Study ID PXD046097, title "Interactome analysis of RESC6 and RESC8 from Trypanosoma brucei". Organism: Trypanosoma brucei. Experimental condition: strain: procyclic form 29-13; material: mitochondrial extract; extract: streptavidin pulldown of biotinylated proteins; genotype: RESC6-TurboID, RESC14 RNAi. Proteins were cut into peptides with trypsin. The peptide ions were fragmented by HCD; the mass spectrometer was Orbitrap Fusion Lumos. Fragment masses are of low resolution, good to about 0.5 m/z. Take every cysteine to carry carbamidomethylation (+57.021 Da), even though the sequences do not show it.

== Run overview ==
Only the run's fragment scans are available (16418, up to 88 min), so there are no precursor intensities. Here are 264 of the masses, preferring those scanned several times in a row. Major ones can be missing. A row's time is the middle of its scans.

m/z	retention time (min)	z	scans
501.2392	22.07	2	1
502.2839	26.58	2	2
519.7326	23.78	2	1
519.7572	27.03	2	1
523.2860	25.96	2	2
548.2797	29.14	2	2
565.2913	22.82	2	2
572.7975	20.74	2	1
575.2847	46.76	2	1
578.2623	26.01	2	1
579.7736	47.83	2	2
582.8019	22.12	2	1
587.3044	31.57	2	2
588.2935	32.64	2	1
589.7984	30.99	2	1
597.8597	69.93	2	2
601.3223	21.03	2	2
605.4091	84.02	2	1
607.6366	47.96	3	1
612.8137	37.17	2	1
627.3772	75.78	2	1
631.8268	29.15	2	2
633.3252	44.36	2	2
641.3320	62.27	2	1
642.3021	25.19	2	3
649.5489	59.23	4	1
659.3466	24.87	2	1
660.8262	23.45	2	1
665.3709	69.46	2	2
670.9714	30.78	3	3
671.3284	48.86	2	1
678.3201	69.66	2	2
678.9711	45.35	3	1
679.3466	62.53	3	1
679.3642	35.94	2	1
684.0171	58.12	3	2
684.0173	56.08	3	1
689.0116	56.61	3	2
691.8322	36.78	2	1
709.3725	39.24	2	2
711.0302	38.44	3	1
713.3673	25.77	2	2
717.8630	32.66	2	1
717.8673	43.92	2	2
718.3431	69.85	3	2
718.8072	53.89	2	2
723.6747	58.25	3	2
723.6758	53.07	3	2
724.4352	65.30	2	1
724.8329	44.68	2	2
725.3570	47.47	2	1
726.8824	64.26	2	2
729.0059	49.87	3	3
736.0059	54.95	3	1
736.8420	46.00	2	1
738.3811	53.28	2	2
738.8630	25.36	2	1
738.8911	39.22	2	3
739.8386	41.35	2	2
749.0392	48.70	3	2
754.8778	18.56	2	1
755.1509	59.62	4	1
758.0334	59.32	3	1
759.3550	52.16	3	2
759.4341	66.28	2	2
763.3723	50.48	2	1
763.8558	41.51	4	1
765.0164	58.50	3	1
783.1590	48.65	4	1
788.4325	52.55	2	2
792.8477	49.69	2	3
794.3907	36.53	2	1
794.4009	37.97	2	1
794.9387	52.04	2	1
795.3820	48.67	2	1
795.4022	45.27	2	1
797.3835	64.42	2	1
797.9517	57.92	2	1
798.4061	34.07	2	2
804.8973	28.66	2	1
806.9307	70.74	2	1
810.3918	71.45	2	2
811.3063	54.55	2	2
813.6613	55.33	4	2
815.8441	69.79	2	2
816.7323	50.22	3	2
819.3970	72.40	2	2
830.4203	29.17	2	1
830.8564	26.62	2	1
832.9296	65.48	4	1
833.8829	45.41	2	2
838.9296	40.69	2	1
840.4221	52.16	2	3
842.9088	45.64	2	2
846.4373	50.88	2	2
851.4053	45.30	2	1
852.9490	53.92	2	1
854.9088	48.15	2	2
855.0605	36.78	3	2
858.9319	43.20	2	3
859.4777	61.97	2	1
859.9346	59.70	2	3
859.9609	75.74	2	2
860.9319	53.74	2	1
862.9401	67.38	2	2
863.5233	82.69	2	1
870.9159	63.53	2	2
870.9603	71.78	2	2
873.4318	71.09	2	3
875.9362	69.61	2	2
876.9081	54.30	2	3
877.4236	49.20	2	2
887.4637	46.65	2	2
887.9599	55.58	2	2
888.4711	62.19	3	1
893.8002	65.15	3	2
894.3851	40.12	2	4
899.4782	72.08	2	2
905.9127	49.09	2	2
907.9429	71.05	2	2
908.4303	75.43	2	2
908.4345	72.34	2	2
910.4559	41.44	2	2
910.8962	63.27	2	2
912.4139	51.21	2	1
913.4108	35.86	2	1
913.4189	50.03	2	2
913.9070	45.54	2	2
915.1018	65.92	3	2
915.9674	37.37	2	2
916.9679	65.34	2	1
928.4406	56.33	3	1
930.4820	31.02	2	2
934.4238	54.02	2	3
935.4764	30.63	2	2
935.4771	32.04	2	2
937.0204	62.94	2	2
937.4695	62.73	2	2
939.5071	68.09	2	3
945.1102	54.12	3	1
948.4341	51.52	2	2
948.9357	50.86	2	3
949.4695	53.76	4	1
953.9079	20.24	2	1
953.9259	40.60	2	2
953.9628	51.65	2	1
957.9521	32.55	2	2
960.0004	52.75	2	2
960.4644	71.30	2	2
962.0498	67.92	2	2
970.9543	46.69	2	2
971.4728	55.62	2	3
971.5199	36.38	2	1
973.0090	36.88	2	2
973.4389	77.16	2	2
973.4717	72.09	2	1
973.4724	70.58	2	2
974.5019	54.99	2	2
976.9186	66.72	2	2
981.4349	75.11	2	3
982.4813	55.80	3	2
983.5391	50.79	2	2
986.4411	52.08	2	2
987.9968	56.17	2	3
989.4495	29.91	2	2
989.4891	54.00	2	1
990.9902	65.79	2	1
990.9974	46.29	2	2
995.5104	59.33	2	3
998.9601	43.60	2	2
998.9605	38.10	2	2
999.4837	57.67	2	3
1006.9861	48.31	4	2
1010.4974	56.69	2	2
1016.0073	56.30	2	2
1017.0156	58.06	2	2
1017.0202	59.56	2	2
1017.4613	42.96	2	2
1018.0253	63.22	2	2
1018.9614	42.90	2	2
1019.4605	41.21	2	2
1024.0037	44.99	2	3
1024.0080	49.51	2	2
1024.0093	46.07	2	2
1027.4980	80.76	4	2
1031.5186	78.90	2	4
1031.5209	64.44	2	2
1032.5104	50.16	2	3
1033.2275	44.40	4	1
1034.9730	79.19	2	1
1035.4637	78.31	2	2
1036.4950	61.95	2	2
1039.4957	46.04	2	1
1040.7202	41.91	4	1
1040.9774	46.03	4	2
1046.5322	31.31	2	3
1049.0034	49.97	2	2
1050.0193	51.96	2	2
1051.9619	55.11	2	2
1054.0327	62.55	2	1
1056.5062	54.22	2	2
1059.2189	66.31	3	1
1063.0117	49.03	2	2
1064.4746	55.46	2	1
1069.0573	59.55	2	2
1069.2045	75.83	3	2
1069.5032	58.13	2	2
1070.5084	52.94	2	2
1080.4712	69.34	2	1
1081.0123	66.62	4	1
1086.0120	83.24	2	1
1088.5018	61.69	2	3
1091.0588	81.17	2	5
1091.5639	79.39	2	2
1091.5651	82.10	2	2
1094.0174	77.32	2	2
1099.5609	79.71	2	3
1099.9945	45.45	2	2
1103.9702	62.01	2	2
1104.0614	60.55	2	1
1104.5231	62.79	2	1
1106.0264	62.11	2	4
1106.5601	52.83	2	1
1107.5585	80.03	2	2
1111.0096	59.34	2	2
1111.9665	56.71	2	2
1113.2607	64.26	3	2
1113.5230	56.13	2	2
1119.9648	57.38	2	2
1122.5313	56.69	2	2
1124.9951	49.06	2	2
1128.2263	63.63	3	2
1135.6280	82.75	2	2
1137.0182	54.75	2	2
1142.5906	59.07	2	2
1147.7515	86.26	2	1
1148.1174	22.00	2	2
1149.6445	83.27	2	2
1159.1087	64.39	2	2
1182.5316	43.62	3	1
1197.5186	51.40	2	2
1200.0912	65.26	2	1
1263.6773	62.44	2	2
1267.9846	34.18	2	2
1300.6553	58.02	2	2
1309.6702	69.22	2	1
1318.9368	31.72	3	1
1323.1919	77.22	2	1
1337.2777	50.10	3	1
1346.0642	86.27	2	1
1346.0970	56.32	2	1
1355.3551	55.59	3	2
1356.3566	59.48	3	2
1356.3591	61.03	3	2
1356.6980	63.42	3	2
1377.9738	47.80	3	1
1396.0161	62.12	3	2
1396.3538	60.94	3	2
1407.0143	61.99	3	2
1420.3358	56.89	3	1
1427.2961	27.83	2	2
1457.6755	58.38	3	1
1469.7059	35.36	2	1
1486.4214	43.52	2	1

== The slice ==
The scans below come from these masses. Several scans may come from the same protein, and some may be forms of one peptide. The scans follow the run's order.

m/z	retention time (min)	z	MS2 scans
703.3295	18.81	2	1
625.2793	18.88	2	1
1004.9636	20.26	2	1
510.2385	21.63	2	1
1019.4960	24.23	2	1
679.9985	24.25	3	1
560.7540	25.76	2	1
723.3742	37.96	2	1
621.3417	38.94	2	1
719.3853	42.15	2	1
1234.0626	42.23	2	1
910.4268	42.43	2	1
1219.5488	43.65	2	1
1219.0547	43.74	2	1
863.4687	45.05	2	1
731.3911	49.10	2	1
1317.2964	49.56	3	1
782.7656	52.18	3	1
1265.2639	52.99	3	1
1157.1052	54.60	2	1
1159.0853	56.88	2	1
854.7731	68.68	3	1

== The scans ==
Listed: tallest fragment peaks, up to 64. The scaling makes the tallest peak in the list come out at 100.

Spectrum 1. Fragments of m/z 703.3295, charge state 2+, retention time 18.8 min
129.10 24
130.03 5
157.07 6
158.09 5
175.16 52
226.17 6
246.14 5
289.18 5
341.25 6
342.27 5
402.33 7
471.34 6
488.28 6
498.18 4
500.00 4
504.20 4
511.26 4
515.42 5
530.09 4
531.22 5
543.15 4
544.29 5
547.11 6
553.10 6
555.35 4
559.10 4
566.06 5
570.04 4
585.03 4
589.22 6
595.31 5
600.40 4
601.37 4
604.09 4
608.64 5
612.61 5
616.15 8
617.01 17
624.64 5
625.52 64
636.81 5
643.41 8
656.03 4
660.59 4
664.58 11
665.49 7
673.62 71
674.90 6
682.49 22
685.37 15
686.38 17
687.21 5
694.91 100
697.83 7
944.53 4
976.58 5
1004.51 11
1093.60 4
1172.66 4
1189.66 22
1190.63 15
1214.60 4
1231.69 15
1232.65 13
Leading candidate: RMAEEEEEARR, 99%
Assignments: 175.16 y1 +R, 402.33 y3 +AR, 531.22 y4 +E, 625.52 y10 2+, 488.28 b4, 1004.51 b8, 1231.69 b10 +AR, 157.07 y1-H2O, 643.41 y5-NH3, 341.25 b3-H2O, 471.34 b4-NH3, 1214.60 b10-NH3, 129.10 a1, 1232.65 b10 13C

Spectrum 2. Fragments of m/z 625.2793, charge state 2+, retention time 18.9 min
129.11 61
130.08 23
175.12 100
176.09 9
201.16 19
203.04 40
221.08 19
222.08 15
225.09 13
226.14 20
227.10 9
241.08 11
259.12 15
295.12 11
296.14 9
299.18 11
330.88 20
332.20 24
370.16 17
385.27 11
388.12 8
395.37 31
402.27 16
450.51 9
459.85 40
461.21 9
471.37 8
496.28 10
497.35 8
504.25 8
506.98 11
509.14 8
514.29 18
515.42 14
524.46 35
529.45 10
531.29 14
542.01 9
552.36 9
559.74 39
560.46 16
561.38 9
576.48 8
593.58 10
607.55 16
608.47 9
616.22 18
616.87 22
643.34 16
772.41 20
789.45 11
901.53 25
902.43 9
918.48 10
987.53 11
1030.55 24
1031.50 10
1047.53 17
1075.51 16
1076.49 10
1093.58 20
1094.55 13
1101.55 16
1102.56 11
Against scan 1, this peptide measures about 156.10 Da lighter. The peaks in common include scan 1's y3 and y4. Moved by the same mass: that scan's b4 to 332.20 (b3 here), b10 to 1075.51 (b9 here).
Leading candidate: MAEEEEEARR, 99%
Assignments: 402.27 y3 +ARR, 531.29 y4 +E, 330.88 y5 2+ +E, 789.45 y6 +E, 395.37 y6 2+, 918.48 y7 +E, 459.85 y7 2+, 1047.53 y8 +E, 524.46 y8 2+, 559.74 y9 2+ +A, 203.04 b2 +MA, 332.20 b3 +E, 461.21 b4 +E, 1075.51 b9, 385.27 y3-NH3, 514.29 y4-NH3, 643.34 y5-NH3, 772.41 y6-NH3, 1101.55 y9-NH3, 175.12 y1 or a2, 616.22 parent-H2O 2+, 1076.49 b9 13C, 1102.56 y9-NH3 13C

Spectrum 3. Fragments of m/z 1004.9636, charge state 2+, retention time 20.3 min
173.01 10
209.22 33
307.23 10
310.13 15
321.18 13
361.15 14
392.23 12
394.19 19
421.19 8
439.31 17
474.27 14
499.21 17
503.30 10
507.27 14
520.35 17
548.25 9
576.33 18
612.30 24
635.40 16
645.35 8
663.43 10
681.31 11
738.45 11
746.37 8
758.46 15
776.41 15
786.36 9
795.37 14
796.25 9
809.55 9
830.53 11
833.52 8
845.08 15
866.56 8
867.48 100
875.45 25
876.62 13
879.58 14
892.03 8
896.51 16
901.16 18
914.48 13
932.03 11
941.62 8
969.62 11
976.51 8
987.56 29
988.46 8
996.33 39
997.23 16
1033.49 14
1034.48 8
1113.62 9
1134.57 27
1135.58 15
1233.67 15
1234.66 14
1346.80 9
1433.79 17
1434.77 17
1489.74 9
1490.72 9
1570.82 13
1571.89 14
Leading candidate: AHTEHSLVTHTCDQASSK, 99%
Assignments: 321.18 y3 +SSK, 392.23 y4 +A, 520.35 y5 +Q, 635.40 y6 +D, 795.37 y7 +C, 896.51 y8 +T, 1033.49 y9 +H, 1134.57 y10 +T, 1233.67 y11 +V, 1346.80 y12 +L, 1433.79 y13 +S, 1570.82 y14 +H, 901.16 y16 2+ +TE, 969.62 y17 2+ +H, 209.22 b2 +AH, 310.13 b3 +T, 439.31 b4 +E, 576.33 b5 +H, 663.43 b6 +S, 776.41 b7 +L, 875.45 b8 +V, 976.51 b9 +T, 1113.62 b10 +H, 1489.74 b13 +TCD, 809.55 b14 2+ +Q, 845.08 b15 2+ +A, 932.03 b17 2+ +SS, 503.30 y5-NH3, 892.03 y16-H2O 2+, 421.19 b4-H2O, 645.35 b6-H2O, 758.46 b7-H2O, 548.25 a5, 996.33 parent-H2O 2+, 796.25 y7 13C, 876.62 b8 13C, 1034.48 y9 13C, 1135.58 y10 13C, 1234.66 y11 13C, 1434.77 y13 13C, 1490.72 b13 13C, 1571.89 y14 13C

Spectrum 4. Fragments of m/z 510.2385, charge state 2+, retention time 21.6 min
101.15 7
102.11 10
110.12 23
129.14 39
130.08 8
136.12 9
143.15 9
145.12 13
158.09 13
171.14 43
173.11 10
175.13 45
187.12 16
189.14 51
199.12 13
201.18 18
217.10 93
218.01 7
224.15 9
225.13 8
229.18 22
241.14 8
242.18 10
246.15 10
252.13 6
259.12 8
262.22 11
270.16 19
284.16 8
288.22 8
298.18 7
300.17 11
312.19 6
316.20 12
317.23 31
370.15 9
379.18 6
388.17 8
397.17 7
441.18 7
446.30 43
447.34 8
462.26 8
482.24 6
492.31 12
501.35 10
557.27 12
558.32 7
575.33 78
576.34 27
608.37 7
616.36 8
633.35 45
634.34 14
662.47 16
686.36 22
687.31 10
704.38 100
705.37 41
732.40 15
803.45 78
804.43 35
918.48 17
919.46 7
Leading candidate: TDVEEEAAR, 99%
Assignments: 175.13 y1 +R, 246.15 y2 +A, 317.23 y3 +A, 446.30 y4 +E, 575.33 y5 +E, 704.38 y6 +E, 803.45 y7 +V, 918.48 y8 +D, 217.10 b2 +TD, 316.20 b3 +V, 158.09 y1-NH3, 229.18 y2-NH3, 300.17 y3-NH3, 686.36 y6-H2O, 199.12 b2-H2O, 298.18 b3-H2O, 189.14 a2, 288.22 a3, 501.35 parent-H2O 2+, 447.34 y4 13C, 576.34 y5 13C, 705.37 y6 13C, 804.43 y7 13C, 919.46 y8 13C

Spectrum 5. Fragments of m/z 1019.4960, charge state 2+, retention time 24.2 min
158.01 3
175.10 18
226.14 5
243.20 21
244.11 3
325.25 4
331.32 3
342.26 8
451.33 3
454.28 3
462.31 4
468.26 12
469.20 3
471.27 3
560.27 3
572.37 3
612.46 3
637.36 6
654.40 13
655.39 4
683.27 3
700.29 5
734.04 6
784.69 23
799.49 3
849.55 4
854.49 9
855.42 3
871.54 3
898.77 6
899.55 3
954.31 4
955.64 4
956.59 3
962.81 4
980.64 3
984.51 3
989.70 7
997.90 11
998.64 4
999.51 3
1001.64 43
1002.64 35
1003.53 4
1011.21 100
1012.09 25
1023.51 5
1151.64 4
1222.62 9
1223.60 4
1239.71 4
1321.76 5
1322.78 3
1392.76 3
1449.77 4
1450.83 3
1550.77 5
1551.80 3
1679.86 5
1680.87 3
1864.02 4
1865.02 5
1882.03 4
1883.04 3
Leading candidate: NQVETGAVAQGEAEGEHRR, 99%
Assignments: 175.10 y1 +R, 331.32 y2 +R, 468.26 y3 +H, 654.40 y5 +GE, 854.49 y7 +AE, 1239.71 y11, 734.04 y14 2+ +GAV, 784.69 y15 2+ +T, 243.20 b2 +NQ, 342.26 b3 +V, 471.27 b4 +E, 572.37 b5 +T, 700.29 b7 +GA, 799.49 b8 +V, 998.64 b10 +AQ, 1864.02 b18, 451.33 y3-NH3, 637.36 y5-NH3, 1023.51 y9-NH3, 1151.64 y10-NH3, 1222.62 y11-NH3, 1321.76 y12-NH3, 1392.76 y13-NH3, 1449.77 y14-NH3, 1550.77 y15-NH3, 226.14 b2-NH3, 325.25 b3-NH3, 454.28 b4-NH3, 612.46 b6-NH3, 683.27 b7-NH3, 980.64 b10-H2O, 469.20 y3 13C, 655.39 y5 13C, 855.42 y7 13C, 999.51 b10 13C, 1223.60 y11-NH3 13C, 1322.78 y12-NH3 13C, 1450.83 y14-NH3 13C, 1551.80 y15-NH3 13C, 1865.02 b18 13C

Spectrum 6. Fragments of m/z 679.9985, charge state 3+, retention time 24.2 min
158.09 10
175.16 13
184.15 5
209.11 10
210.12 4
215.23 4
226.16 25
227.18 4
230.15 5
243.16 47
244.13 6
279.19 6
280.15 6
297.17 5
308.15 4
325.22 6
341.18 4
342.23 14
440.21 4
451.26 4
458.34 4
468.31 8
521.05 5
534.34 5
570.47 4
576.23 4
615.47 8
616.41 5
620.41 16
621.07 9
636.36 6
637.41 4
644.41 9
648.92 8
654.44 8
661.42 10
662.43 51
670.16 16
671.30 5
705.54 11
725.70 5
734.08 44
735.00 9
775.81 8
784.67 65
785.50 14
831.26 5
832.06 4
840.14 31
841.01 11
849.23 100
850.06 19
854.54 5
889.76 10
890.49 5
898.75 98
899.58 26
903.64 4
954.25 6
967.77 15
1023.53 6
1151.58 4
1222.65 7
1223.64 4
The same neutral mass as scan 5, at another charge and at about the same time. Shared peaks include that scan's b2, b3, y1, y3, y5, y14 2+ and y15 2+.
Leading candidate: NQVETGAVAQGEAEGEHRR, 99%
Assignments: 175.16 y1 +R, 468.31 y3 +HR, 654.44 y5 +GE, 521.05 y9 2+, 620.41 y11 2+ +AQ, 670.16 y12 2+ +V, 705.54 y13 2+ +A, 734.08 y14 2+ +G, 784.67 y15 2+ +T, 849.23 y16 2+ +E, 898.75 y17 2+ +V, 243.16 b2 +NQ, 342.23 b3 +V, 158.09 y1-NH3, 451.26 y3-NH3, 1023.53 y9-NH3, 1151.58 y10-NH3, 840.14 y16-H2O 2+, 889.76 y17-H2O 2+, 226.16 b2-NH3, 325.22 b3-NH3, 215.23 a2, 775.81 y15-H2O 2+ or y15-NH3 2+

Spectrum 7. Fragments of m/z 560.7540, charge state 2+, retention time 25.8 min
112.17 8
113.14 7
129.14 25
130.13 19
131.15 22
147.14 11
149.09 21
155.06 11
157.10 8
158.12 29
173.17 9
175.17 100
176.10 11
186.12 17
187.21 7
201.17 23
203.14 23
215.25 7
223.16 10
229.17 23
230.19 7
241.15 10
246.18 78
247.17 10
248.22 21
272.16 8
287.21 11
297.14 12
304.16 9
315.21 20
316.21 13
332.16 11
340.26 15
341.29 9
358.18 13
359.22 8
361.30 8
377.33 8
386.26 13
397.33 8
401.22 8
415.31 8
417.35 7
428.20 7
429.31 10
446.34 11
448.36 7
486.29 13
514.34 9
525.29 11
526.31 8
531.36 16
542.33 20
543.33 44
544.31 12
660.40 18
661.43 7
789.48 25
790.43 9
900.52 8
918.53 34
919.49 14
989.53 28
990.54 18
Leading candidate: MAEEENLER, 99%
Assignments: 417.35 y3 +LER, 531.36 y4 +N, 660.40 y5 +E, 789.48 y6 +E, 918.53 y7 +E, 989.53 y8 +A, 203.14 b2 +MA, 332.16 b3 +E, 157.10 y1-H2O, 158.12 y1-NH3, 287.21 y2-NH3, 514.34 y4-NH3, 900.52 y7-H2O, 175.17 y1 or a2, 304.16 a3 or y2, 661.43 y5 13C, 790.43 y6 13C, 919.49 y7 13C, 990.54 y8 13C

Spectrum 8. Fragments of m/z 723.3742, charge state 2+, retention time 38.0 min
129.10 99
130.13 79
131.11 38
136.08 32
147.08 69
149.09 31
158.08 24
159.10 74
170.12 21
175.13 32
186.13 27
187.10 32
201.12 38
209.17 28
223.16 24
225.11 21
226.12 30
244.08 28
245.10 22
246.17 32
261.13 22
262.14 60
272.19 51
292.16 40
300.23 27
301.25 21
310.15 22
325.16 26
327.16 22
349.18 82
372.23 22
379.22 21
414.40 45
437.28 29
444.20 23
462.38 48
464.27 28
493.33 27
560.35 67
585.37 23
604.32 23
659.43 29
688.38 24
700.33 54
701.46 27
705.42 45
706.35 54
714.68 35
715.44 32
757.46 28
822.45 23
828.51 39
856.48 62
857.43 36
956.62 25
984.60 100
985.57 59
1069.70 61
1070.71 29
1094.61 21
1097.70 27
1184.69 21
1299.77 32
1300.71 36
Leading candidate: WLREDGVQLSDK, 99%
Assignments: 147.08 y1 +K, 262.14 y2 +D, 349.18 y3 +S, 462.38 y4 +L, 300.23 b2 +WL, 585.37 b4 +RE, 700.33 b5 +D, 757.46 b6 +G, 379.22 b6 2+, 856.48 b7 +V, 984.60 b8 +Q, 1097.70 b9 +L, 1184.69 b10 +S, 1299.77 b11 +D, 129.10 y1-H2O, 244.08 y2-H2O, 444.20 y4-H2O, 272.19 a2, 714.68 parent-H2O 2+, 701.46 b5 13C, 857.43 b7 13C, 985.57 b8 13C

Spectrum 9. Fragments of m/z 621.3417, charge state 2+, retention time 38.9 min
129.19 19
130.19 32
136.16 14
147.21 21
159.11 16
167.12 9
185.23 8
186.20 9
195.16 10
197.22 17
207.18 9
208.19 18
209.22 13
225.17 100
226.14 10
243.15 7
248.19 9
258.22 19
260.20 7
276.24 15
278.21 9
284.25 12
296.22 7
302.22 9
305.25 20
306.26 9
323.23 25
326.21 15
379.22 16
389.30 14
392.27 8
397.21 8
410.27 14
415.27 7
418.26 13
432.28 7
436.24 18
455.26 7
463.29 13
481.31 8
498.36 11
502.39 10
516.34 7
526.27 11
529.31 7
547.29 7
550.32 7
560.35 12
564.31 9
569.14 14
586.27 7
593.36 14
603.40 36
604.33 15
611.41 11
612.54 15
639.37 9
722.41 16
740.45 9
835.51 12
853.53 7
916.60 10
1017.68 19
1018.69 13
Leading candidate: SHTEAITLLEK, 99%
Assignments: 147.21 y1 +K, 276.24 y2 +E, 389.30 y3 +L, 502.39 y4 +L, 603.40 y5 +T, 302.22 y5 2+, 916.60 y8 +EAI, 1017.68 y9 +T, 225.17 b2 +SH, 326.21 b3 +T, 455.26 b4 +E, 526.27 b5 +A, 639.37 b6 +I, 740.45 b7 +T, 853.53 b8 +L, 129.19 y1-H2O, 130.19 y1-NH3, 258.22 y2-H2O, 207.18 b2-H2O, 722.41 b7-H2O, 835.51 b8-H2O, 197.22 a2, 611.41 a6, 612.54 parent-H2O 2+, 604.33 y5 13C, 1018.69 y9 13C

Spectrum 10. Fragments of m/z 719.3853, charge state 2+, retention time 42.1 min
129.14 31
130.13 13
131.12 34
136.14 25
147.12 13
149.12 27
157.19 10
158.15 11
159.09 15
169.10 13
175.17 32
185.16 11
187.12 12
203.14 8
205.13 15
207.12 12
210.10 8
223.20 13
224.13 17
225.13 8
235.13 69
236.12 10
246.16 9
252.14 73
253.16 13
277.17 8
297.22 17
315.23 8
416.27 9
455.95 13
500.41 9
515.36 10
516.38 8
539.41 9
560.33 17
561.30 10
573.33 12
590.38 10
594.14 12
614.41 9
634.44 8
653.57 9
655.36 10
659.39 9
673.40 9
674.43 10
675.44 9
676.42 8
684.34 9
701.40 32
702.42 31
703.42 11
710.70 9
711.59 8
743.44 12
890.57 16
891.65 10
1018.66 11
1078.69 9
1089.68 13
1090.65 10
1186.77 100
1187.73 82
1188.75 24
Leading candidate: NHPAQFEVVQLR, 99%
Assignments: 175.17 y1 +R, 416.27 y3 +QL, 515.36 y4 +V, 614.41 y5 +V, 743.44 y6 +E, 890.57 y7 +F, 1018.66 y8 +Q, 1089.68 y9 +A, 1186.77 y10 +P, 594.14 y10 2+, 252.14 b2 +NH, 157.19 y1-H2O, 158.15 y1-NH3, 235.13 b2-NH3, 224.13 a2, 710.70 parent-H2O 2+, 891.65 y7 13C, 1090.65 y9 13C, 1187.73 y10 13C

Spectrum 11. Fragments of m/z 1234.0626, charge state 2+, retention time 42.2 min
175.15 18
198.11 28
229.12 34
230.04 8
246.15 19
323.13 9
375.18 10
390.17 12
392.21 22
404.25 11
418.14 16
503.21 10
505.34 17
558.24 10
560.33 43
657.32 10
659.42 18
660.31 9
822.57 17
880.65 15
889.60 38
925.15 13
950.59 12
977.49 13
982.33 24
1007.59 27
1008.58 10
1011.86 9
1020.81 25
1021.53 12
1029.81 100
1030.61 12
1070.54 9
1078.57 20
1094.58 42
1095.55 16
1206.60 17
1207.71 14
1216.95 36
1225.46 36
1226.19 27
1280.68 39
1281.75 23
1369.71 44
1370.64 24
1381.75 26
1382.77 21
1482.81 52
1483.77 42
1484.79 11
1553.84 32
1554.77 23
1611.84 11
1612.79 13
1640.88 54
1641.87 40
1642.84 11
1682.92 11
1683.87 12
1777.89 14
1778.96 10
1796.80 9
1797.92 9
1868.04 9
Leading candidate: GSALPSSANAEIYQTGEEEEGTAR, 99%
Assignments: 175.15 y1 +R, 246.15 y2 +A, 404.25 y4 +GT, 977.49 y9, 1078.57 y10 +T, 1206.60 y11 +Q, 1369.71 y12 +Y, 1482.81 y13 +I, 1611.84 y14 +E, 1682.92 y15 +A, 1796.80 y16 +N, 1868.04 y17 +A, 1021.53 y19 2+ +SS, 229.12 y2-NH3, 198.11 b3-H2O, 1225.46 parent-H2O 2+, 1207.71 y11 13C, 1370.64 y12 13C, 1483.77 y13 13C, 1612.79 y14 13C, 1683.87 y15 13C, 1797.92 y16 13C

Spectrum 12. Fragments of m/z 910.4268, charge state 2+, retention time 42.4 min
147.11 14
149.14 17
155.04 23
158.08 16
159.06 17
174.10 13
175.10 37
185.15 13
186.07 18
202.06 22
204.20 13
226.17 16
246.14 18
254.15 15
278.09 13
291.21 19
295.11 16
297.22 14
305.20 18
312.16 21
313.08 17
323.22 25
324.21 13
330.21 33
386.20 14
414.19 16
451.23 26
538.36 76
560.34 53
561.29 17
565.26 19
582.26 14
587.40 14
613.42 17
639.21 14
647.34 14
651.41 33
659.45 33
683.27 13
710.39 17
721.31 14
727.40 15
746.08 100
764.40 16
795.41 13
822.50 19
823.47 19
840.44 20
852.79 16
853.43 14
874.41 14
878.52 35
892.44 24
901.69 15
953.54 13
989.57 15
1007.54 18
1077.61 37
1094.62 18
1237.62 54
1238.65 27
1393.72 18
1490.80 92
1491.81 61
Leading candidate: NSQPGVCAQNLLSCSGK, 99%
Assignments: 147.11 y1 +K, 204.20 y2 +G, 291.21 y3 +S, 451.23 y4 +C, 538.36 y5 +S, 651.41 y6 +L, 764.40 y7 +L, 878.52 y8 +N, 1077.61 y10 +AQ, 1237.62 y11 +C, 1393.72 y13 +GV, 1490.80 y14 +P, 746.08 y14 2+, 853.43 y16 2+ +SQ, 202.06 b2 +NS, 330.21 b3 +Q, 989.57 y9-NH3, 185.15 b2-NH3, 312.16 b3-H2O, 565.26 b6-H2O, 174.10 a2, 901.69 parent-H2O 2+, 1238.65 y11 13C, 1491.81 y14 13C

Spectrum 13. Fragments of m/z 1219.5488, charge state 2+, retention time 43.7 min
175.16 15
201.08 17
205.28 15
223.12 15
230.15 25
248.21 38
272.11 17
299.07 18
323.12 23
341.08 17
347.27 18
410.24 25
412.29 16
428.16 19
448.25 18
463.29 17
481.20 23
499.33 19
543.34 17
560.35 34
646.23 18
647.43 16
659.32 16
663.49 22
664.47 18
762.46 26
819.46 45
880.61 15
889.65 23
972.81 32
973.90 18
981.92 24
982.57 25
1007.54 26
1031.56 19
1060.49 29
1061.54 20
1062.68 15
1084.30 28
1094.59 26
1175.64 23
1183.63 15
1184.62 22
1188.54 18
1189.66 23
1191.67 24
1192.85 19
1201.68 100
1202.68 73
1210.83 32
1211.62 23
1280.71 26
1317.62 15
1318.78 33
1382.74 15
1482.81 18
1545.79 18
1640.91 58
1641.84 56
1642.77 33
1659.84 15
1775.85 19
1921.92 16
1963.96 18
Leading candidate: EAASSAFDNNIEQ(+0.98)HMESQTVTK, 45%; EAASSAFDNN(+0.98)IEQHMESQTVTK, 20%; EAASSAFDNNIEQHMESQ(+0.98)TVTK, 15%; EAASSAFDN(+0.98)NIEQHMESQTVTK, 10%
The fragments leave the site open.
Assignments (best match): 248.21 y2 +TK, 347.27 y3 +V, 448.25 y4 +T, 663.49 y6 +SQ, 1060.49 y9 +HME, 1189.66 y10 +Q(+0.98), 1318.78 y11 +E, 1545.79 y13 +NI, 1659.84 y14 +N, 1921.92 y16 +FD, 1084.30 y19 2+ +SSA, 201.08 b2 +EA, 272.11 b3 +A, 1007.54 b10, 1775.85 b16, 230.15 y2-H2O, 1031.56 y18-H2O 2+, 428.16 b5-H2O, 499.33 b6-H2O, 1210.83 parent-H2O 2+, 1061.54 y9 13C

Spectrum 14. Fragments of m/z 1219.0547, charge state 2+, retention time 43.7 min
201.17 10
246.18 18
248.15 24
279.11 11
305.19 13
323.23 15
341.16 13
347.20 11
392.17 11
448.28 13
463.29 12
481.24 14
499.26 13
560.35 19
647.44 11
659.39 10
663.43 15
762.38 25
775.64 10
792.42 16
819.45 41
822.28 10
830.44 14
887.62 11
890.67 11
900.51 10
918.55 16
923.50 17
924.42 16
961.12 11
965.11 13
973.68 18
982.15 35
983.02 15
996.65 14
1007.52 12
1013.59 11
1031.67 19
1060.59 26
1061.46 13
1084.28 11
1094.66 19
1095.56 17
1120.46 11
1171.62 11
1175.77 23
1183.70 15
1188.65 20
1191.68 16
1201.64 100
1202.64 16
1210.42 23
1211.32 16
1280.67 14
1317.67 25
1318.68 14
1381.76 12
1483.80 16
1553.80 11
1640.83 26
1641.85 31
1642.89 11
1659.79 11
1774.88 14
Leading candidate: EAASSAFDNNIEQHMESQTVTK, 99%
Assignments: 248.15 y2 +TK, 347.20 y3 +V, 448.28 y4 +T, 663.43 y6 +SQ, 792.42 y7 +E, 923.50 y8 +M, 1060.59 y9 +H, 1188.65 y10 +Q, 1317.67 y11 +E, 659.39 y11 2+, 887.62 y15 2+, 961.12 y16 2+ +F, 996.65 y17 2+ +A, 201.17 b2 +EA, 1007.52 b10, 1120.46 b11 +I, 1774.88 b16, 1171.62 y10-NH3, 1640.83 y14-H2O, 1641.85 y14-NH3, 341.16 b4-H2O, 499.26 b6-H2O, 762.38 b8-NH3, 1061.46 y9 13C, 1318.68 y11 13C, 1642.89 y14-NH3 13C

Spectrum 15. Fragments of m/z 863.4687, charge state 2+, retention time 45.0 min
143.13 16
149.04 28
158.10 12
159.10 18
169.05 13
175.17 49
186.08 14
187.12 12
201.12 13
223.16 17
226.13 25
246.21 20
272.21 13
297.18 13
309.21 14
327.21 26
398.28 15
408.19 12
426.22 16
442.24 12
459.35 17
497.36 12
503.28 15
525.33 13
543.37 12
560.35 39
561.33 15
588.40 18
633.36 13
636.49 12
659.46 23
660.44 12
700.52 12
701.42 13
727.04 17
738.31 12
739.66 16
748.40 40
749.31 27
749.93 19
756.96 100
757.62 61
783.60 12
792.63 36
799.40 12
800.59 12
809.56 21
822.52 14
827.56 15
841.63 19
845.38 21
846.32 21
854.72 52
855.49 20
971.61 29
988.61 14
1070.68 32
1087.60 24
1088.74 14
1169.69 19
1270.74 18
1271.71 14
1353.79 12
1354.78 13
Leading candidate: AAAPQTVVSALEEQRR, 99%
Assignments: 175.17 y1 +R, 459.35 y3 +QR, 588.40 y4 +E, 988.61 y8, 1087.60 y9 +V, 756.96 y13 2+, 792.63 y14 2+ +A, 143.13 b2 +AA, 738.31 b8, 158.10 y1-NH3, 442.24 y3-NH3, 971.61 y8-NH3, 1070.68 y9-NH3, 1169.69 y10-NH3, 1270.74 y11-NH3, 186.08 a3, 854.72 parent-H2O 2+, 1088.74 y9 13C, 1271.71 y11-NH3 13C

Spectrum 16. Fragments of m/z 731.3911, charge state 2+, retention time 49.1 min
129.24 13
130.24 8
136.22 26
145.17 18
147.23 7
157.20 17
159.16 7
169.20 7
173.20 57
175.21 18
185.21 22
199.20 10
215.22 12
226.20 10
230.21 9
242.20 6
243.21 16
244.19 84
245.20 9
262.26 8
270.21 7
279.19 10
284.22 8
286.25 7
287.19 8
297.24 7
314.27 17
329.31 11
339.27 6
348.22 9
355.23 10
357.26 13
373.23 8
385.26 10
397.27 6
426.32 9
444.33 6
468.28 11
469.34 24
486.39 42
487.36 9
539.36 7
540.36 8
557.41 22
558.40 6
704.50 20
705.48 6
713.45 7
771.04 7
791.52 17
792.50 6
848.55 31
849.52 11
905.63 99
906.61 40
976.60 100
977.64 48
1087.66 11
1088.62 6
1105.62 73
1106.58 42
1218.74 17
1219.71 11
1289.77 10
Leading candidate: TAALEAGGSFAPLTR, 99%
Assignments: 175.21 y1 +R, 704.50 y6, 791.52 y7 +S, 848.55 y8 +G, 905.63 y9 +G, 976.60 y10 +A, 1105.62 y11 +E, 1218.74 y12 +L, 1289.77 y13 +A, 173.20 b2 +TA, 244.19 b3 +A, 357.26 b4 +L, 157.20 y1-H2O, 444.33 y9-H2O 2+, 1087.66 y11-H2O, 226.20 b3-H2O, 339.27 b4-H2O, 468.28 b5-H2O, 539.36 b6-H2O, 145.17 a2, 329.31 a4, 469.34 y4-NH3 or b5-NH3, 486.39 y4 or b5, 557.41 b6 or y5, 705.48 y6 13C, 792.50 y7 13C, 849.52 y8 13C, 906.61 y9 13C, 977.64 y10 13C, 1106.58 y11 13C, 1219.71 y12 13C

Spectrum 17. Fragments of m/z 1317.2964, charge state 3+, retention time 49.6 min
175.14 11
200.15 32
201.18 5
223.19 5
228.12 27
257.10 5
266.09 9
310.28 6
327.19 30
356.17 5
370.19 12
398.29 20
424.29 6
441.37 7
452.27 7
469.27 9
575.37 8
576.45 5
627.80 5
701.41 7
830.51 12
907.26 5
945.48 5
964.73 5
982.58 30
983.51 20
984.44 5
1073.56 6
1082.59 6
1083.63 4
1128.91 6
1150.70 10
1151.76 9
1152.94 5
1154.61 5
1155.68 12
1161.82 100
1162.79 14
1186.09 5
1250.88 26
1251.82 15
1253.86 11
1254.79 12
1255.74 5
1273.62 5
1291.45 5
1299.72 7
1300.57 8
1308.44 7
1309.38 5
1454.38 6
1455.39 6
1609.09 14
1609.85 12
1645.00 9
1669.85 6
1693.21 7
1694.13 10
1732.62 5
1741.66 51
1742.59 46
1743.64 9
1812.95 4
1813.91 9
Leading candidate: NIVAAPPAPLVYEDPAECDDSEVQDTAHDEAVEVKR, 99%
Assignments: 175.14 y1 +R, 266.09 y4 2+ +EVK, 701.41 y6 +AV, 830.51 y7 +E, 945.48 y8 +D, 1082.59 y9 +H, 1254.79 y11 +TA, 627.80 y11 2+, 1812.95 y16, 964.73 y17 2+ +D, 1250.88 y22 2+, 1454.38 y25 2+ +YED, 1609.09 y28 2+ +PLV, 1128.91 y30 3+ +PA, 1741.66 y31 2+ +P, 228.12 b2 +NI, 327.19 b3 +V, 398.29 b4 +A, 469.27 b5 +A, 310.28 b3-NH3, 452.27 b5-NH3, 200.15 a2, 370.19 a4, 441.37 a5, 1083.63 y9 13C, 1255.74 y11 13C

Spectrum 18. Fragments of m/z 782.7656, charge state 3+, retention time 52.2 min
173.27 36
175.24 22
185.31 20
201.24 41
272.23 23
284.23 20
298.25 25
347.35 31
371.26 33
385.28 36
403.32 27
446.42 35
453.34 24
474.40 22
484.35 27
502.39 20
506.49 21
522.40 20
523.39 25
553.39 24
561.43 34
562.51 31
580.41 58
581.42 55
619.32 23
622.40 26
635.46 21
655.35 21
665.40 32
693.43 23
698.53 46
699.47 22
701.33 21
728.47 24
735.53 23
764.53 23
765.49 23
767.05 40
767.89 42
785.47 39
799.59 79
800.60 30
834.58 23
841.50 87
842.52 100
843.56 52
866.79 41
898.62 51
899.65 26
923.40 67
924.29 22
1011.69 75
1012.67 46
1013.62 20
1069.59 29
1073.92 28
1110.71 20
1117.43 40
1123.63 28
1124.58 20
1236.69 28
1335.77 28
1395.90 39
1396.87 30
Leading candidate: LSDSVLAQHGDLVLVTHDVSLK, 99%
Assignments: 347.35 y3 +SLK, 446.42 y4 +V, 561.43 y5 +D, 698.53 y6 +H, 799.59 y7 +T, 898.62 y8 +V, 1011.69 y9 +L, 506.49 y9 2+, 1110.71 y10 +V, 1395.90 y13 +GDL, 767.05 y14 2+ +H, 866.79 y16 2+ +AQ, 923.40 y17 2+ +L, 1073.92 y20 2+ +DSV, 1117.43 y21 2+ +S, 201.24 b2 +LS, 403.32 b4 +DS, 502.39 b5 +V, 1123.63 b11, 1236.69 b12 +L, 1335.77 b13 +V, 298.25 b3-H2O, 385.28 b4-H2O, 484.35 b5-H2O, 553.39 b11-H2O 2+, 765.49 b15-H2O 2+, 173.27 a2, 474.40 a5, 699.47 y6 13C, 800.60 y7 13C, 899.65 y8 13C, 1012.67 y9 13C, 1124.58 b11 13C, 1396.87 y13 13C

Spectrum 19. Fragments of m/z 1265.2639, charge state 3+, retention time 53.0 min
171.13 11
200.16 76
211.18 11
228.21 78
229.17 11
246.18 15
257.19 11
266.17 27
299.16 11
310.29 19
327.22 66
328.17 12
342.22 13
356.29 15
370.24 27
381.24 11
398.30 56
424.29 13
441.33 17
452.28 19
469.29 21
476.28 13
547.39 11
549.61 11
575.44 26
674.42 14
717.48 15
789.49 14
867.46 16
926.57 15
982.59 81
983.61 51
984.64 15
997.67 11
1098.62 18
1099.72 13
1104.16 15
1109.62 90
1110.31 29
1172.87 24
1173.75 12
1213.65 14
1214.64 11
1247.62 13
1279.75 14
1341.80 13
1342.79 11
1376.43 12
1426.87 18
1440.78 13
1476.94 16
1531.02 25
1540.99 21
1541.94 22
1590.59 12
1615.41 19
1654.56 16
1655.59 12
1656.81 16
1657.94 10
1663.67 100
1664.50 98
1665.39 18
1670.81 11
Compared with scan 17, the neutral mass is about 156.10 Da lighter. The peaks in common include scan 17's b2, b3, b4 and b5. Moved by the same mass, divided by the ion's charge: scan 17's y7 to 674.42 (y6 here), y8 to 789.49 (y7 here), y11 to 1098.62 (y10 here), y16 to 1656.81 (y15 here), y22 2+ to 1172.87 (y21 2+ here).
Leading candidate: NIVAAPPAPLVYEDPAECDDSEVQDTAHDEAVEVK, 99%
Assignments: 246.18 y2 +VK, 674.42 y6, 789.49 y7 +D, 997.67 y9 +AH, 1098.62 y10 +T, 1213.65 y11 +D, 1341.80 y12 +Q, 1440.78 y13 +V, 1656.81 y15 +SE, 1172.87 y21 2+, 1376.43 y24 2+ +YED, 1531.02 y27 2+ +PLV, 1663.67 y30 2+ +PPA, 1109.62 y30 3+, 228.21 b2 +NI, 327.22 b3 +V, 398.30 b4 +A, 469.29 b5 +A, 211.18 b2-NH3, 310.29 b3-NH3, 381.24 b4-NH3, 452.28 b5-NH3, 717.48 b8-NH3, 1104.16 b21-H2O 2+, 200.16 a2, 299.16 a3, 441.33 a5, 926.57 y8 or b10-H2O, 1099.72 y10 13C, 1214.64 y11 13C, 1342.79 y12 13C, 1657.94 y15 13C

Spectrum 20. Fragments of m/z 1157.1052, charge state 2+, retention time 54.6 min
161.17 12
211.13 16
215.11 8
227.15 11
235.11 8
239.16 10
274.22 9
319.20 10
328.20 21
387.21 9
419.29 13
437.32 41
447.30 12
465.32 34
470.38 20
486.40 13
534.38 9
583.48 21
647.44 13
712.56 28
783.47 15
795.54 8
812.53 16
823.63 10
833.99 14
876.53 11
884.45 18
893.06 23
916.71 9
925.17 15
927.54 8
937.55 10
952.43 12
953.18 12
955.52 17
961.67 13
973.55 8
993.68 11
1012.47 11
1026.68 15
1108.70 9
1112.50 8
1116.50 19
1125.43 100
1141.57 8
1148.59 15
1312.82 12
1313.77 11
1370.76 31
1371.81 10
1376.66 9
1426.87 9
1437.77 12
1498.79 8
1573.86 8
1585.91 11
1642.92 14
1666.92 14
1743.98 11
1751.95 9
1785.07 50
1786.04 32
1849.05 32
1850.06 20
Leading candidate: DVLLETGSQGGMVAATAPEPTLR, 99%
Assignments: 486.40 y4, 712.56 y6 +PE, 783.47 y7 +A, 884.45 y8 +T, 955.52 y9 +A, 1026.68 y10 +A, 1125.43 y11 +V, 1370.76 y14 +GGM, 1498.79 y15 +Q, 1585.91 y16 +S, 1642.92 y17 +G, 1743.98 y18 +T, 993.68 y20 2+ +LE, 215.11 b2 +DV, 328.20 b3 +L, 1108.70 y11-NH3, 1573.86 a17, 1371.81 y14 13C

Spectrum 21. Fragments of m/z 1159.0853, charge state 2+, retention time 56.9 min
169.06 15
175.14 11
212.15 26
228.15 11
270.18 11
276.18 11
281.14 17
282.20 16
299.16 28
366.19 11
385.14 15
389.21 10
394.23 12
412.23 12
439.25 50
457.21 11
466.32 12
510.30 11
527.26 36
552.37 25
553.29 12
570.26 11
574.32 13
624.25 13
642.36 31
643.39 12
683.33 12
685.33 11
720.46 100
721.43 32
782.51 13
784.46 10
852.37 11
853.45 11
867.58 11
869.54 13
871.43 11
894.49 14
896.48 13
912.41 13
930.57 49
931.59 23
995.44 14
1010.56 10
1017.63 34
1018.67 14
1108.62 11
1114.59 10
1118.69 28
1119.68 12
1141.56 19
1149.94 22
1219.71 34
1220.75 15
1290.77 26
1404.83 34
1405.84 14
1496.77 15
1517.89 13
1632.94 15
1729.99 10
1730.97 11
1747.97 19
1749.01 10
Leading candidate: SAPNSLDDLNATTSPLPAIYEK, 99%
Assignments: 276.18 y2 +EK, 439.25 y3 +Y, 720.46 y6 +PAI, 930.57 y8 +PL, 1017.63 y9 +S, 1118.69 y10 +T, 1219.71 y11 +T, 1290.77 y12 +A, 1404.83 y13 +N, 1517.89 y14 +L, 1632.94 y15 +D, 1747.97 y16 +D, 457.21 b5, 570.26 b6 +L, 685.33 b7 +D, 1729.99 y16-H2O, 782.51 b8-H2O, 896.48 b9-NH3, 1010.56 b10-NH3, 228.15 a3, 552.37 y4 or b6-H2O, 721.43 y6 13C, 931.59 y8 13C, 1018.67 y9 13C, 1119.68 y10 13C, 1220.75 y11 13C, 1405.84 y13 13C, 1730.97 y16-H2O 13C, 1749.01 y16 13C

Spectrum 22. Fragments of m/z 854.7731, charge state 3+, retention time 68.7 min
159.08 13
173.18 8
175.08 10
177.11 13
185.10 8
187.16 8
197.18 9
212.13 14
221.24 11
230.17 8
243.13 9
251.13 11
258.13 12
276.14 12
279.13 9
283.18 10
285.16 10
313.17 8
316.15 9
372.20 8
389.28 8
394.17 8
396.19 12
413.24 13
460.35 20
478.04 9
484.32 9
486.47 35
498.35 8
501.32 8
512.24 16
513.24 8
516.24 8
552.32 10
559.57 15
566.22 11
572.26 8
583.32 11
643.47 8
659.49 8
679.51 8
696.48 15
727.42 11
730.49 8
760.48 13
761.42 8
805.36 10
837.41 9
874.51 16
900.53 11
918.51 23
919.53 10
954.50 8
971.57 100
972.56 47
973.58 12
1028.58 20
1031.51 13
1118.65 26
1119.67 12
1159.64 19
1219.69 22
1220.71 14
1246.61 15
Leading candidate: AASTSEEELIAGALTFPNSNVAIEK, 99%
Assignments: 276.14 y2 +EK, 389.28 y3 +I, 460.35 y4 +A, 760.48 y7 +SNV, 874.51 y8 +N, 971.57 y9 +P, 486.47 y9 2+, 1118.65 y10 +F, 1219.69 y11 +T, 230.17 b3 +AAS, 805.36 b8, 918.51 b9 +L, 1031.51 b10 +I, 516.24 b10 2+, 1159.64 b12 +AG, 954.50 y9-NH3, 212.13 b3-H2O, 313.17 b4-H2O, 900.53 b9-H2O, 761.42 y7 13C, 919.53 b9 13C, 972.56 y9 13C, 1119.67 y10 13C, 1220.71 y11 13C

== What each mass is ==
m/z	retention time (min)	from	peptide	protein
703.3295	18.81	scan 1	RMAEEEEEARR	Tb08.10K10.440
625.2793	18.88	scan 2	MAEEEEEARR	Tb08.10K10.440
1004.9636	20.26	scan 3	AHTEHSLVTHTCDQASSK	Tb03.25B21.30
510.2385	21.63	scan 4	TDVEEEAAR	Tb08.10K10.440
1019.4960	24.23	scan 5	NQVETGAVAQGEAEGEHRR	Tb08.10K10.440
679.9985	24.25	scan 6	NQVETGAVAQGEAEGEHRR	Tb08.10K10.440
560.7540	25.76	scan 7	MAEEENLER	Tb08.10K10.440
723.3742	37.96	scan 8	WLREDGVQLSDK	Tb03.25B21.30
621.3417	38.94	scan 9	SHTEAITLLEK	Tb03.25B21.30
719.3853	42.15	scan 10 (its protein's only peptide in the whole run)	NHPAQFEVVQLR	Tb07.28B13.860 (rests on one peptide)
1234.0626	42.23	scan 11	GSALPSSANAEIYQTGEEEEGTAR	Tb08.10K10.440
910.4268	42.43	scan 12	NSQPGVCAQNLLSCSGK	Tb03.25B21.30
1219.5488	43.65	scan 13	EAASSAFDNNIEQ(+0.98)HMESQTVTK (site uncertain)	Tb08.10K10.440
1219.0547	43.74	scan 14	EAASSAFDNNIEQHMESQTVTK	Tb08.10K10.440
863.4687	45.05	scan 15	AAAPQTVVSALEEQRR	Tb08.10K10.440
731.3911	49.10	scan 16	TAALEAGGSFAPLTR	Tb08.10K10.440
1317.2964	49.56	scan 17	NIVAAPPAPLVYEDPAECDDSEVQDTAHDEAVEVKR	Tb08.10K10.440
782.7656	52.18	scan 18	LSDSVLAQHGDLVLVTHDVSLK	Tb03.25B21.30
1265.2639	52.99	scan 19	NIVAAPPAPLVYEDPAECDDSEVQDTAHDEAVEVK	Tb08.10K10.440
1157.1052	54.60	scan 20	DVLLETGSQGGMVAATAPEPTLR	Tb03.25B21.30
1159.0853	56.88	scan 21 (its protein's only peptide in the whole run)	SAPNSLDDLNATTSPLPAIYEK	Uncharacterized protein (Q384A1) (rests on one peptide)
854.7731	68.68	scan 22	AASTSEEELIAGALTFPNSNVAIEK	Tb08.10K10.440

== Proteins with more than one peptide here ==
- Scans 1, 2, 4, 5, 6, 7, 11, 13, 14, 15, 16, 17, 19 and 22: 12 peptides of Kinetoplast-associated protein, putative (Tb08.10K10.440, Q57YV4). These scans cover residues 97-118, 154-184, 187-222, 330-353, 361-379, 408-416, 747-757, 819-827 and 911-935 of its 1028 residues.
- Scans 3, 8, 9, 12, 18 and 20: 6 peptides of Uncharacterized protein (Tb03.25B21.30, Q57XK5). These scans cover residues 63-79, 186-197, 266-288, 399-409, 1004-1021 and 1045-1066 of its 1163 residues.